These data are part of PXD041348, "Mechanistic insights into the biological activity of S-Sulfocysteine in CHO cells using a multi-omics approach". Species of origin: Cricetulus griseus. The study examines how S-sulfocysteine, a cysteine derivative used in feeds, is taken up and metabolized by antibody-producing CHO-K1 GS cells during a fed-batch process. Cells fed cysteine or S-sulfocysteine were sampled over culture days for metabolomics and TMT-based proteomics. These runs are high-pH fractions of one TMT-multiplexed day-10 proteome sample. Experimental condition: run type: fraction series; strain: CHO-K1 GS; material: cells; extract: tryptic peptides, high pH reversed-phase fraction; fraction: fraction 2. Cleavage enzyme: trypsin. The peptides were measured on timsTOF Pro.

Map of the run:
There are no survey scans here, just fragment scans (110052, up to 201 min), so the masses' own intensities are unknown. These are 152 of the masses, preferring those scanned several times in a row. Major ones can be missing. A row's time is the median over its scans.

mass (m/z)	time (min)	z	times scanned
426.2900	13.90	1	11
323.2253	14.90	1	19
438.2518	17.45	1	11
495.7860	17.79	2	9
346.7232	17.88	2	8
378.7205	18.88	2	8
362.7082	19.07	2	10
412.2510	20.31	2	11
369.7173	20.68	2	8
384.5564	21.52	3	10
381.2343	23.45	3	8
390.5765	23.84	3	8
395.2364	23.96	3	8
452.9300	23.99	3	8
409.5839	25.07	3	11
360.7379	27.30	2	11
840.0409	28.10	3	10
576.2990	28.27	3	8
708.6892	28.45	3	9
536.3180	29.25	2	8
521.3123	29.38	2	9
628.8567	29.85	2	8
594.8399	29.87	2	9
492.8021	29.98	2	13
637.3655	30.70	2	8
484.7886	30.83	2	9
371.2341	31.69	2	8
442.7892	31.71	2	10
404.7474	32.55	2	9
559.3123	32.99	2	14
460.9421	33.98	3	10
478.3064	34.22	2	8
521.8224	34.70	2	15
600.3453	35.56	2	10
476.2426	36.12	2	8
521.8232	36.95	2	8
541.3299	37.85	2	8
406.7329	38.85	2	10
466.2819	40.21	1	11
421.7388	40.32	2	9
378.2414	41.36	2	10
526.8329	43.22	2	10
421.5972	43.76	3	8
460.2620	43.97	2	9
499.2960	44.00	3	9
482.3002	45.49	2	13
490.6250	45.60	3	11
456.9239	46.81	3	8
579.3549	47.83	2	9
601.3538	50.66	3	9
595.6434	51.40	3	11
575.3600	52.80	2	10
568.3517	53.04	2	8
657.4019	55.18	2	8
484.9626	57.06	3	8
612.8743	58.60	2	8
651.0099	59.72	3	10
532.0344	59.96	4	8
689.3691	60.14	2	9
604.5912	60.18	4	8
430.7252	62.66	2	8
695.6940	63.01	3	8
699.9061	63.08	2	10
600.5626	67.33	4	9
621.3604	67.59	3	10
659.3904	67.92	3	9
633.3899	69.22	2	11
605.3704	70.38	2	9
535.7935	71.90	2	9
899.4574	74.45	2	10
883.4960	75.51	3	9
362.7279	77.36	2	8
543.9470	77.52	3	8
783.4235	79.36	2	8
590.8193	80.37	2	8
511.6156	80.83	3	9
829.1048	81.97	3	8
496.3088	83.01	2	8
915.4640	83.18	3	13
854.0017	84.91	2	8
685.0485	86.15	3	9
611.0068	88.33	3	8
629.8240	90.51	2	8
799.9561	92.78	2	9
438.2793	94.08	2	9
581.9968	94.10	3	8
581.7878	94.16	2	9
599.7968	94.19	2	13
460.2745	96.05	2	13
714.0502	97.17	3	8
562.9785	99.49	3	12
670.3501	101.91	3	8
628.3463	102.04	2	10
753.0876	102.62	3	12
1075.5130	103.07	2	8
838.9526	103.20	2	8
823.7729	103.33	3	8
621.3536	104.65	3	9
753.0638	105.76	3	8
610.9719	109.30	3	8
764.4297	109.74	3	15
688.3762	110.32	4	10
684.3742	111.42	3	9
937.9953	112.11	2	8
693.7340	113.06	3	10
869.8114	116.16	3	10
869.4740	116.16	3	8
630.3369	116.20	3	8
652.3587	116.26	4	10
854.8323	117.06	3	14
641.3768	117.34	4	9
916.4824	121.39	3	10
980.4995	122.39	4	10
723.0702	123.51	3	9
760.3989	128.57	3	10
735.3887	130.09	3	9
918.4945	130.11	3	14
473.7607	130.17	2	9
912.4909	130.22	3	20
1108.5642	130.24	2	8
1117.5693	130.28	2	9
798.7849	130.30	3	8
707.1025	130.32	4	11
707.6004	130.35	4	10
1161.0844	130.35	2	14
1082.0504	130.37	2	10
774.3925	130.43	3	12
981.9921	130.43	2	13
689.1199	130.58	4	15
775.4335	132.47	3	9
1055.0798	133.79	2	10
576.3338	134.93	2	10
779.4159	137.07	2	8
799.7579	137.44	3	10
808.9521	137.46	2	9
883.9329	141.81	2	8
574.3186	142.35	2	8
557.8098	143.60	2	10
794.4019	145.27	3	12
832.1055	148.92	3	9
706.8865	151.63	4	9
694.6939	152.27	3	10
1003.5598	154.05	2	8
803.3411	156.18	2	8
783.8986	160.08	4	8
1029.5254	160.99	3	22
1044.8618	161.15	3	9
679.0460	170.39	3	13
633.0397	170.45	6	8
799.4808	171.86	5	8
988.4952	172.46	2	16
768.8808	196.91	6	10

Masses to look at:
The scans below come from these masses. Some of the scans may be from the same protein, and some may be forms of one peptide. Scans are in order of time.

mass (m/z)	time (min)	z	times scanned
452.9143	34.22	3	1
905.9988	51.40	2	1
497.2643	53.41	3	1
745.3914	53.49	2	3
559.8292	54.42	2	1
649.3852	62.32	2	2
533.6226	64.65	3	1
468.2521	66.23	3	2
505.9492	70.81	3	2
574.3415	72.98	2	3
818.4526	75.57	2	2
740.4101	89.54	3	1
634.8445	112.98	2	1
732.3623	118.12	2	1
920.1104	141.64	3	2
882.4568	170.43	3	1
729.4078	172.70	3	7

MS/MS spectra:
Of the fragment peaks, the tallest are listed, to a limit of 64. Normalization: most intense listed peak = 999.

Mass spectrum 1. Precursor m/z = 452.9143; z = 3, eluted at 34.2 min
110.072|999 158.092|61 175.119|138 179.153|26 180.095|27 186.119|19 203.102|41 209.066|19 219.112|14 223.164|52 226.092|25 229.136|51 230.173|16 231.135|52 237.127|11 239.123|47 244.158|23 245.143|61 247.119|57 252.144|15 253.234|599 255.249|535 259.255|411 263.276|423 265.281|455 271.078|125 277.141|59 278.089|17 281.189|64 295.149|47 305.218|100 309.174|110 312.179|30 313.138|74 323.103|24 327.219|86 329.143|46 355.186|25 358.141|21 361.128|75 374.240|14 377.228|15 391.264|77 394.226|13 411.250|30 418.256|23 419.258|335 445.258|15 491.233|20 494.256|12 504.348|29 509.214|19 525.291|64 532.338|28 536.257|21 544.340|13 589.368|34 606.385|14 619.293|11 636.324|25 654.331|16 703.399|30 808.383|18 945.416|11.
Peptide call: [TMTpro]-NLGNENVHR 99%
Peak identities: {"Imm-H": 110.072, "y_1-NH3": 158.092, "y_1": 175.119, "y_2-NH3": 295.149, "y_2": 312.179, "a_1": 391.264, "y_3-NH3": 394.226, "y_3": 411.250, "b_1": 419.258, "a_2": 504.348, "y_4": 525.291, "b_2": 532.338, "b_3": 589.368, "y_5-H2O": 636.324, "y_5": 654.331, "b_4": 703.399, "y_7-NH3": 808.383}

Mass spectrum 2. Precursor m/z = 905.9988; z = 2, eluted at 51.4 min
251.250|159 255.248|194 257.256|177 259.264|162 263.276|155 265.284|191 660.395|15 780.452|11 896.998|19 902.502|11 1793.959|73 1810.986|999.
Peptide call: [TMTpro]-NQLNQEQNSK[TMTpro] 90%
Peak identities: {"b_3": 660.395, "y_4": 780.452, "prec-H2O 2+": 896.998, "b_5": 902.502, "prec": 1810.986}

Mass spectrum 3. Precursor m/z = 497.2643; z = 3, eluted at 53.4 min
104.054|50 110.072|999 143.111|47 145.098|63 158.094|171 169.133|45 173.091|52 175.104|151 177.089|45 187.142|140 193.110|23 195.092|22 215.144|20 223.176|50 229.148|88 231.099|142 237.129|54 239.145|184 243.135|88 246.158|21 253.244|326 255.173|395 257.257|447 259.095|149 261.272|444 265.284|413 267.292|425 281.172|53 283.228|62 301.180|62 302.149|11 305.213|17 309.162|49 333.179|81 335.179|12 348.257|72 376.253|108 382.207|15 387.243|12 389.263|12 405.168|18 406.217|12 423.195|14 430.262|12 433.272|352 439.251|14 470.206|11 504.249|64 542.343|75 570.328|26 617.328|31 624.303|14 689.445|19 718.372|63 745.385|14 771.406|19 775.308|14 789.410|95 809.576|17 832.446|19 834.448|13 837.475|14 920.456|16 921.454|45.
Peptide call: [TMTpro]-AGHMATLEEAR 99%
Peak identities: {"Imm-M": 104.054, "Imm-H": 110.072, "y_1-NH3": 158.094, "y_2": 246.158, "cleaved tag": 305.213, "y_5 2+": 309.162, "a_1": 348.257, "b_1": 376.253, "b_2": 433.272, "y_4": 504.249, "a_3": 542.343, "b_3": 570.328, "y_5": 617.328, "y_6": 718.372, "y_7-H2O": 771.406, "y_7": 789.410, "y_8": 920.456}

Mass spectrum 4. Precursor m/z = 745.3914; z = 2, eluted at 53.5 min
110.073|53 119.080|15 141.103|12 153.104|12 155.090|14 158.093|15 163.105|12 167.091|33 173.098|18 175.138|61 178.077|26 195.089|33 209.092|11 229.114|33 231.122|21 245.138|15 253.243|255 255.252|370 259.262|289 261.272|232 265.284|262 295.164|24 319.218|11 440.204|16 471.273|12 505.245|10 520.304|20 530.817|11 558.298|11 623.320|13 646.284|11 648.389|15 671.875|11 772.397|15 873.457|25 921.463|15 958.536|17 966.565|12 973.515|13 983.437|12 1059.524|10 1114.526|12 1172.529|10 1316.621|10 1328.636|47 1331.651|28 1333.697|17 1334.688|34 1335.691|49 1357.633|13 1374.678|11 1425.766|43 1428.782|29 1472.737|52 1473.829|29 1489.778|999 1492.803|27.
Peptide call: [TMTpro]-AGHMATLEEAR 90%
Peak identities: {"Imm-H": 110.073, "y_1-NH3": 158.093, "b_8 2+": 558.298, "b_5": 772.397, "b_6": 873.457, "y_10": 1114.526, "prec": 1489.778}

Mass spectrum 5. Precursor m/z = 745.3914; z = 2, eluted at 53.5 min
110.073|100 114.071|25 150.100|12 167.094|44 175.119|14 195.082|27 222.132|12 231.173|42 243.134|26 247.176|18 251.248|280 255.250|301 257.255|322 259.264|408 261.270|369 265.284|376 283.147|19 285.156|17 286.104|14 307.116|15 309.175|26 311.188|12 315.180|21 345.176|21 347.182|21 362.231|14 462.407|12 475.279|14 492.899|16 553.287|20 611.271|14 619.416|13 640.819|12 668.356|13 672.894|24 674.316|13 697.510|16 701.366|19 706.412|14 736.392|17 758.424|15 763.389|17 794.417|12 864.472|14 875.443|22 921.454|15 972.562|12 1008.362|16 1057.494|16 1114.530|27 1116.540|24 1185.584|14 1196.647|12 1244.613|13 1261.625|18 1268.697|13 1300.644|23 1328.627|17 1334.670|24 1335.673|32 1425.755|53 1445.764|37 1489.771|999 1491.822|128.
Peptide call: [TMTpro]-AGHMATLEEAR 90%
Peak identities: {"Imm-H": 110.073, "y_1": 175.119, "b_4": 701.366, "prec-H2O 2+": 736.392, "y_9": 1057.494, "y_10": 1114.530, "b_9": 1244.613, "prec": 1489.771}

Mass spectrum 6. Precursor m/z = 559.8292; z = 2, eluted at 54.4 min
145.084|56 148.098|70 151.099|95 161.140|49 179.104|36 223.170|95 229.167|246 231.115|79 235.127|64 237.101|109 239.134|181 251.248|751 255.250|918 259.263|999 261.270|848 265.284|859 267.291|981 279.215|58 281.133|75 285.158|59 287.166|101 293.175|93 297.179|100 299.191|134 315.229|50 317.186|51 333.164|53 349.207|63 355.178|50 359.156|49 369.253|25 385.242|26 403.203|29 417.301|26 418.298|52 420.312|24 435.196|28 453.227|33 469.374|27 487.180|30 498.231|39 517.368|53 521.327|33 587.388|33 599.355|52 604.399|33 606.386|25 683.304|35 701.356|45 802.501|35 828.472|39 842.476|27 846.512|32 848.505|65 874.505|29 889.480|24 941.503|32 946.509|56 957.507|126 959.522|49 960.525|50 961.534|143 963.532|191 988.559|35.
Peptide call: unassigned

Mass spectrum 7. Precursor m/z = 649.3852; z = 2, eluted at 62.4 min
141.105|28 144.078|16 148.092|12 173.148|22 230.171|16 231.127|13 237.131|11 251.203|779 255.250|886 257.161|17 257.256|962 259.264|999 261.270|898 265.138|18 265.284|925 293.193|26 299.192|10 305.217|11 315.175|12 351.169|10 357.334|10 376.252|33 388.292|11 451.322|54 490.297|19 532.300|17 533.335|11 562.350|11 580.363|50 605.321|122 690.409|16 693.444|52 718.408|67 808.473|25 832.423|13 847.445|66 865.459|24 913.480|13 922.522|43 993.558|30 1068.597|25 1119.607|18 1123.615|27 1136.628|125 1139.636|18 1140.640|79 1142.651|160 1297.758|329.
Peptide call: [TMTpro]-AGGDLEK[TMTpro] 80%
Peak identities: {"cleaved tag": 305.217, "b_1": 376.252, "y_1": 451.322, "b_3": 490.297, "y_2-H2O": 562.350, "y_2": 580.363, "b_4": 605.321, "a_5": 690.409, "y_3": 693.444, "b_5": 718.408, "y_4": 808.473, "b_6": 847.445, "y_6": 922.522, "prec": 1297.758}

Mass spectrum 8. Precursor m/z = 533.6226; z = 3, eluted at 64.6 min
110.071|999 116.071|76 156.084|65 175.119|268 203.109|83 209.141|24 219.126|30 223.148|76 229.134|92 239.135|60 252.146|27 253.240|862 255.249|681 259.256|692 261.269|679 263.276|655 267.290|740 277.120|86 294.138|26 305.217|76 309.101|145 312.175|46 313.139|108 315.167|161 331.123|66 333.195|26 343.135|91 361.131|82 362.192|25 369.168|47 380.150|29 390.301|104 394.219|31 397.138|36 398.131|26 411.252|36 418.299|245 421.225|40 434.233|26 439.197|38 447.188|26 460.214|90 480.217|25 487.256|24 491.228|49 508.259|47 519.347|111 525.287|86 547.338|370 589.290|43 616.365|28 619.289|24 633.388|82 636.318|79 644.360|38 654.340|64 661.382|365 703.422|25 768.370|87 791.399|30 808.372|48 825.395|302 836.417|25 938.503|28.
Relative to scan 1, this peptide measures about 242.12 Da heavier. Recurring here: that scan's y_1, y_2, y_3, y_4 and y_5. Moved by the same mass: that scan's b_1 to 661.382 (b_3 here).
Peptide call: [TMTpro]-LENLGNENVHR 99%
Peak identities: {"Imm-H": 110.071, "y_1": 175.119, "y_2": 312.175, "a_1": 390.301, "y_3-NH3": 394.219, "y_3": 411.252, "b_1": 418.299, "int(ENVH)": 480.217, "y_4-NH3": 508.259, "a_2": 519.347, "y_4": 525.287, "b_2": 547.338, "a_3": 633.388, "y_5-H2O": 636.318, "b_3-NH3": 644.360, "y_5": 654.340, "b_3": 661.382, "y_6": 768.370, "y_7-NH3": 808.372, "y_7": 825.395}

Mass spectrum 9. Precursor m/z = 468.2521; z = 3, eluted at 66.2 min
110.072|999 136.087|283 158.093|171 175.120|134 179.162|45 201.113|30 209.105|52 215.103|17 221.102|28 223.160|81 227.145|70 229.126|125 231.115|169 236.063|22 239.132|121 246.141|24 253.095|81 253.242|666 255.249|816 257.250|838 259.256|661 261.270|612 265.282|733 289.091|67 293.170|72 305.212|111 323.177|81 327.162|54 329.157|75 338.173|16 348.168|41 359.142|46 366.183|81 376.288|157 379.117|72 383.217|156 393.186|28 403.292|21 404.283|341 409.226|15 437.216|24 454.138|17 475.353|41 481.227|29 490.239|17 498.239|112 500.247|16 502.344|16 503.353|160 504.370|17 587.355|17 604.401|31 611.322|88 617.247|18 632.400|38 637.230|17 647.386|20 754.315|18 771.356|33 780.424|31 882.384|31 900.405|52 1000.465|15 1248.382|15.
Peptide call: [TMTpro]-VVEC[Carbamidomethyl]LDHAR 99%
Peak identities: {"Imm-H": 110.072, "y_1-NH3": 158.093, "y_1": 175.120, "y_2-NH3": 229.126, "y_3-NH3": 366.183, "a_1": 376.288, "y_3": 383.217, "b_1": 404.283, "int(LDHA)": 437.216, "a_2": 475.353, "y_4": 498.239, "y_8 2+": 500.247, "b_2": 503.353, "a_3": 604.401, "y_5": 611.322, "b_3": 632.400, "y_6-NH3": 754.315, "y_6": 771.356, "y_7-H2O": 882.384, "y_7": 900.405}

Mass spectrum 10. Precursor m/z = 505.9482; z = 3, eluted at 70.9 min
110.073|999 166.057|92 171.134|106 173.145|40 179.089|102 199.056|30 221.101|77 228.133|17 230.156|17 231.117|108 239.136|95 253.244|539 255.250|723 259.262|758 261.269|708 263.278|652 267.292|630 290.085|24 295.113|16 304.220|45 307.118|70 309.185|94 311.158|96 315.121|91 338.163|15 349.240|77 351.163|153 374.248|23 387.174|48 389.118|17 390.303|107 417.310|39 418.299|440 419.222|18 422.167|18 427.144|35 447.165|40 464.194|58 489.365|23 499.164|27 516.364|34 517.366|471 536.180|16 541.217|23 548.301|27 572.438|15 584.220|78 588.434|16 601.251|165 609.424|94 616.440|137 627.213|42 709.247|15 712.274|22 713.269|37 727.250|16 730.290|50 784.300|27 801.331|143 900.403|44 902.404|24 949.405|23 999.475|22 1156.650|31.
Peptide call: [TMTpro]-LVVVAEHC[Carbamidomethyl]ER 99%
Peak identities: {"Imm-H": 110.073, "a_1": 390.303, "b_1": 418.299, "y_3-NH3": 447.165, "y_3": 464.194, "a_2": 489.365, "b_2": 517.366, "y_4-NH3": 584.220, "a_3": 588.434, "y_4": 601.251, "b_3": 616.440, "y_5-H2O": 712.274, "y_5-NH3": 713.269, "y_5": 730.290, "y_6-NH3": 784.300, "y_6": 801.331, "y_7": 900.403, "y_8": 999.475}

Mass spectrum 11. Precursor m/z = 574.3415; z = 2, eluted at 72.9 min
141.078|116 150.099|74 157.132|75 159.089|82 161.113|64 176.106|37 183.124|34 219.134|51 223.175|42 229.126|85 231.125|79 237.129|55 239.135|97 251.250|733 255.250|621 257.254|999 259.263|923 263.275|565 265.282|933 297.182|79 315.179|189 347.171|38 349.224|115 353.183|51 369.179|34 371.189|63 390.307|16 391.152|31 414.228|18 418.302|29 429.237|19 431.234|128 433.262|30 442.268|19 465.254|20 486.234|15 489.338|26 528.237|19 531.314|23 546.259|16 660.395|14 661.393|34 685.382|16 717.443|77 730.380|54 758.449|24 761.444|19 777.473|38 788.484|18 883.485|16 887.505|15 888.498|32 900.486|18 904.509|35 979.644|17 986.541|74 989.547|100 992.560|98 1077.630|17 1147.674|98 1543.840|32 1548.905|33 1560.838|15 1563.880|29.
Peptide call: [TMTpro]-LAIDANAR 70%
Peak identities: {"y_2-NH3": 229.126, "a_1": 390.307, "b_1": 418.302, "y_4": 431.234, "b_2": 489.338, "y_5": 546.259, "b_4": 717.443, "y_7": 730.380, "b_5": 788.484, "prec": 1147.674}

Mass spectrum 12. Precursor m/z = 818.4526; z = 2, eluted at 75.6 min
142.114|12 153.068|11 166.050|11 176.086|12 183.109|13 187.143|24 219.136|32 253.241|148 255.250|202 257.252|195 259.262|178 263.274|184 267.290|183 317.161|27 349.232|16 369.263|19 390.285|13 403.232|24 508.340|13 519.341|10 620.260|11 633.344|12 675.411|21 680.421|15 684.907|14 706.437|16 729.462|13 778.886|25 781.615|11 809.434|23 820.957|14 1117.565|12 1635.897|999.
Peptide call: [TMTpro]-TLQGTLSQAQER 45%
Peak identities: {"b_2": 519.341, "prec-H2O 2+": 809.434, "y_10": 1117.565, "prec": 1635.897}

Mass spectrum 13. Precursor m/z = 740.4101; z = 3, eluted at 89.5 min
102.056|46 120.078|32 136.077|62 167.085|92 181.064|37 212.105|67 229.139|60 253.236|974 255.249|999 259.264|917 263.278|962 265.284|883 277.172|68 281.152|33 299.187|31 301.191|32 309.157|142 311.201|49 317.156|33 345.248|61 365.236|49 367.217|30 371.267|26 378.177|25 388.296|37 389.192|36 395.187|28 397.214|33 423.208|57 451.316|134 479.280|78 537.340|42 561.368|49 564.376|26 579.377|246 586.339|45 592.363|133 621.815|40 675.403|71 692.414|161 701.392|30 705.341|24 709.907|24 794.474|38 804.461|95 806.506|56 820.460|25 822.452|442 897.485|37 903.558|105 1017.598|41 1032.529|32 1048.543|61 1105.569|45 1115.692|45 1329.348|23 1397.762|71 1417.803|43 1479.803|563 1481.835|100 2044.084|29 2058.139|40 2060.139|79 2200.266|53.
Peptide call: [TMTpro]-SSITEPEGPGGPNIQK[TMTpro] 99%
Peak identities: {"Imm-E": 102.056, "y_1": 451.316, "b_2": 479.280, "y_2-H2O": 561.368, "y_2": 579.377, "y_9 2+": 586.339, "b_3": 592.363, "b_4-H2O": 675.403, "y_4": 806.506, "b_5": 822.452, "y_5": 903.558, "y_7": 1017.598, "b_7": 1048.543, "b_8": 1105.569, "y_11": 1397.762}

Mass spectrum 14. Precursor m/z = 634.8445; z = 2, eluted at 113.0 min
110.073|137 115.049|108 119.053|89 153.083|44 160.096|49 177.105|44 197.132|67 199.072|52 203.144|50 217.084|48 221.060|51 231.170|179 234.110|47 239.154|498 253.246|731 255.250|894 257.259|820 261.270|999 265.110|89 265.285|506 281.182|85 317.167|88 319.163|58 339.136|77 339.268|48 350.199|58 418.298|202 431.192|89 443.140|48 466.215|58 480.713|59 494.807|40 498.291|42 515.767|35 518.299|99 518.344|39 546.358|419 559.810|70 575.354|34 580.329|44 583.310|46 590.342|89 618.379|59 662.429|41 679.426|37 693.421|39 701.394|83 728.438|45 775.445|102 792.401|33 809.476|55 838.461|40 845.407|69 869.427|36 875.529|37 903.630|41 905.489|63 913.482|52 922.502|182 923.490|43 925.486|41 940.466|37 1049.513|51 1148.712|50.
Peptide call: [TMTpro]-IQFNDLQS 55%
Peak identities: {"y_2-NH3": 217.084, "y_2": 234.110, "b_1": 418.298, "b_2": 546.358, "b_3": 693.421, "b_5": 922.502}

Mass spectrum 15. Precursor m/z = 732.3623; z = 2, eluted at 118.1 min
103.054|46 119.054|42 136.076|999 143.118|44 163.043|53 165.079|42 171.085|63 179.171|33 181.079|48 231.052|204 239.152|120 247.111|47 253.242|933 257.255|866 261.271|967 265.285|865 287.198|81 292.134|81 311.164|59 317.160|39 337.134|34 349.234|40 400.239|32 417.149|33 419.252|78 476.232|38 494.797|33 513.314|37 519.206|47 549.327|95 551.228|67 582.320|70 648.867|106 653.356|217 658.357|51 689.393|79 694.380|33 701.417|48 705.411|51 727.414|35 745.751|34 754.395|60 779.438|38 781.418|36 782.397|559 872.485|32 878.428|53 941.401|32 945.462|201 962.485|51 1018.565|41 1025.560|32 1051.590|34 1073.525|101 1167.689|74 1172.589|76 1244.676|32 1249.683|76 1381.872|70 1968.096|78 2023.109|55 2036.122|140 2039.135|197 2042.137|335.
Peptide call: [TMTpro]-NYAEYQVC[Carbamidomethyl]L 99%
Peak identities: {"Imm-Y": 136.076, "y_2": 292.134, "b_1": 419.252, "int(YQVC[Carbamidomethyl])": 551.228, "b_2": 582.320, "b_3": 653.356, "b_4": 782.397, "b_5": 945.462, "b_6": 1073.525, "b_7": 1172.589}

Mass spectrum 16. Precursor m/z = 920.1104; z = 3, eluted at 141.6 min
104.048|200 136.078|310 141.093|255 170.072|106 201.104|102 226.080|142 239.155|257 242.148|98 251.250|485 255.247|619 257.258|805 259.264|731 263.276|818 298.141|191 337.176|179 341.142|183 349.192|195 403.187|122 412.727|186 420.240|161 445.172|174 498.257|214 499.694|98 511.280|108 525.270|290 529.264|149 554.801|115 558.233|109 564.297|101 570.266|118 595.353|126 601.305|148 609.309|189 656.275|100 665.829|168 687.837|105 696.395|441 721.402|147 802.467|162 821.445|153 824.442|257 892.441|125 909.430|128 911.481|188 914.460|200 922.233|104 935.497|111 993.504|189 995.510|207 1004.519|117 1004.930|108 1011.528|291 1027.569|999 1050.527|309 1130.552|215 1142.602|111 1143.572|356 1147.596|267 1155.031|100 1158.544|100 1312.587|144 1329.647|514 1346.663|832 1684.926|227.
Peptide call: [TMTpro]-DYIQSTMETENDPQC[Carbamidomethyl]LLGLAR 90%
Peak identities: {"Imm-Y": 136.078, "b_1": 420.240, "b_3": 696.395, "y_7": 802.467, "b_4": 824.442, "b_5": 911.481, "b_6-NH3": 995.510, "y_9": 1027.569, "y_10": 1142.602, "b_7": 1143.572}

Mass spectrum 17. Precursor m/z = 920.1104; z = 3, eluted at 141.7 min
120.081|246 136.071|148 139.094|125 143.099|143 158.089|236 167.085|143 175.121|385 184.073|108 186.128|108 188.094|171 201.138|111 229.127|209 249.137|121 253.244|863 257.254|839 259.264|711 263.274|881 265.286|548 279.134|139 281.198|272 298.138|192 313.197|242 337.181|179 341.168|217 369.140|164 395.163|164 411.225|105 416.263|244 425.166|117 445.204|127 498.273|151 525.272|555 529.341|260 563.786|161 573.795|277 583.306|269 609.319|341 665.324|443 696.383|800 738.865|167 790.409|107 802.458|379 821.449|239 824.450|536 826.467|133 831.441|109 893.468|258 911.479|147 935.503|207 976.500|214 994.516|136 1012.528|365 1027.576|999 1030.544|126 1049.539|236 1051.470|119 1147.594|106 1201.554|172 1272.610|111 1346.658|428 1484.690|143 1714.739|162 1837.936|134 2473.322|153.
Same precursor as scan 16 and at about the same time. The peaks in common include scan 16's b_3, b_4, b_5, y_7 and y_9.
Peptide call: [TMTpro]-DYIQSTMETENDPQC[Carbamidomethyl]LLGLAR 99%
Peak identities: {"y_1": 175.121, "y_2-NH3": 229.127, "y_4": 416.263, "y_5": 529.341, "b_2": 583.306, "b_3": 696.383, "y_7": 802.458, "b_4": 824.450, "b_5-H2O": 893.468, "b_5": 911.479, "b_6-H2O": 994.516, "b_6": 1012.528, "y_9": 1027.576, "b_8": 1272.610, "b_10-H2O": 1484.690, "b_12-NH3": 1714.739}

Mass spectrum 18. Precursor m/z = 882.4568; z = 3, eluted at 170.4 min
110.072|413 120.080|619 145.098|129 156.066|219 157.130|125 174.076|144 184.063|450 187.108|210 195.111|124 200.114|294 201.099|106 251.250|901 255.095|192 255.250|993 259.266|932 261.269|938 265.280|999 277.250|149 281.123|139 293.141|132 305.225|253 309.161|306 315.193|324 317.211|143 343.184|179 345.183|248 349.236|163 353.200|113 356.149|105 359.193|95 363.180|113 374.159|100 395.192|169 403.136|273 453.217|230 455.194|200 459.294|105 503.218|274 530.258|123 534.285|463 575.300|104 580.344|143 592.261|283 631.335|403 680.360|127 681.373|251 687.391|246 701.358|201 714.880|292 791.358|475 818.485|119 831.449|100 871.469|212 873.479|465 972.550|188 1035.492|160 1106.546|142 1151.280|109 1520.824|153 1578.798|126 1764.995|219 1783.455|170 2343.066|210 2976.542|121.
Peptide call: no confident match

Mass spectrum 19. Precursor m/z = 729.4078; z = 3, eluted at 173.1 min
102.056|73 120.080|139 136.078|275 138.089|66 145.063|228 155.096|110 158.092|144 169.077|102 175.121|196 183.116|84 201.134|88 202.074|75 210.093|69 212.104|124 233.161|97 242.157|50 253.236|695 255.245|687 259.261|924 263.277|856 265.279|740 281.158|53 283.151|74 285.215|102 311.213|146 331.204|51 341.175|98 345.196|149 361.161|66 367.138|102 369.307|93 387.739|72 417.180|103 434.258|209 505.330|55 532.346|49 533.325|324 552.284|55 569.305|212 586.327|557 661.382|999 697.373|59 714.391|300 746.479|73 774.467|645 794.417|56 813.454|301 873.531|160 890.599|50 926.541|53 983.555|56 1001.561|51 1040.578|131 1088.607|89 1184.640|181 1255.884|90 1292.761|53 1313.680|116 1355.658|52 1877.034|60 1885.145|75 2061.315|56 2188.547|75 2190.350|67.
Peptide call: unidentified

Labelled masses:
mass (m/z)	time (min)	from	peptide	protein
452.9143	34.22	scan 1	[TMTpro]-NLGNENVHR	Importin subunit beta-1 (A0A061HXH9)
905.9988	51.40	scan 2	[TMTpro]-NQLNQEQNSK[TMTpro]	Apoptosis-stimulating of protein 1 (A0A061I5N8)
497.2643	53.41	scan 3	[TMTpro]-AGHMATLEEAR	Importin subunit beta-1 (A0A061HXH9)
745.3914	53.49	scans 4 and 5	[TMTpro]-AGHMATLEEAR	Importin subunit beta-1 (A0A061HXH9)
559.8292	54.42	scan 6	unknown	-
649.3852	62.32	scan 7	[TMTpro]-AGGDLEK[TMTpro] (uncertain)	TBC domain-containing protein kinase-like protein (A0A061IQ33), if the peptide is right
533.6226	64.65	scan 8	[TMTpro]-LENLGNENVHR	Importin subunit beta-1 (A0A061HXH9)
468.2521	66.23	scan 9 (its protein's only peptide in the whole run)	[TMTpro]-VVEC[Carbamidomethyl]LDHAR	Clk3 (rests on one peptide)
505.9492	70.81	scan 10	[TMTpro]-LVVVAEHC[Carbamidomethyl]ER	TBC domain-containing protein kinase-like protein (A0A061IQ33)
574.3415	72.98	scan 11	[TMTpro]-LAIDANAR (uncertain)	Importin subunit beta-1 (A0A061HXH9), if the peptide is right
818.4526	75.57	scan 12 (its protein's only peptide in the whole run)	[TMTpro]-TLQGTLSQAQER (only a guess)	Rab GTPase-binding effector protein 2 (G3I7M6), if the peptide is right (rests on one peptide)
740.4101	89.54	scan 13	[TMTpro]-SSITEPEGPGGPNIQK[TMTpro]	Apoptosis-stimulating of protein 1 (A0A061I5N8)
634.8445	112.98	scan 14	[TMTpro]-IQFNDLQS (uncertain)	Importin subunit beta-1 (A0A061HXH9), if the peptide is right
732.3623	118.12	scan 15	[TMTpro]-NYAEYQVC[Carbamidomethyl]L	Importin subunit beta-1 (A0A061HXH9)
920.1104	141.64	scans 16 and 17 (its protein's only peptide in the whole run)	[TMTpro]-DYIQSTMETENDPQC[Carbamidomethyl]LLGLAR	Tp53rk (rests on one peptide)
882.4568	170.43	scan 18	unknown	-
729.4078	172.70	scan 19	unknown	-

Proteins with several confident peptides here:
- Scans 1, 3, 4, 5, 8 and 15: 4 peptides of Importin subunit beta-1 (H671_7g18578, A0A061HXH9). These scans cover residues 629-639, 1409-1417 and 1446-1456 of its 1580 residues. Scans 11 and 14 may belong here too.
- Scans 2 and 13: 2 peptides of Apoptosis-stimulating of protein 1 (H671_5g14827, A0A061I5N8). These scans cover residues 384-393 and 817-832 of its 1196 residues.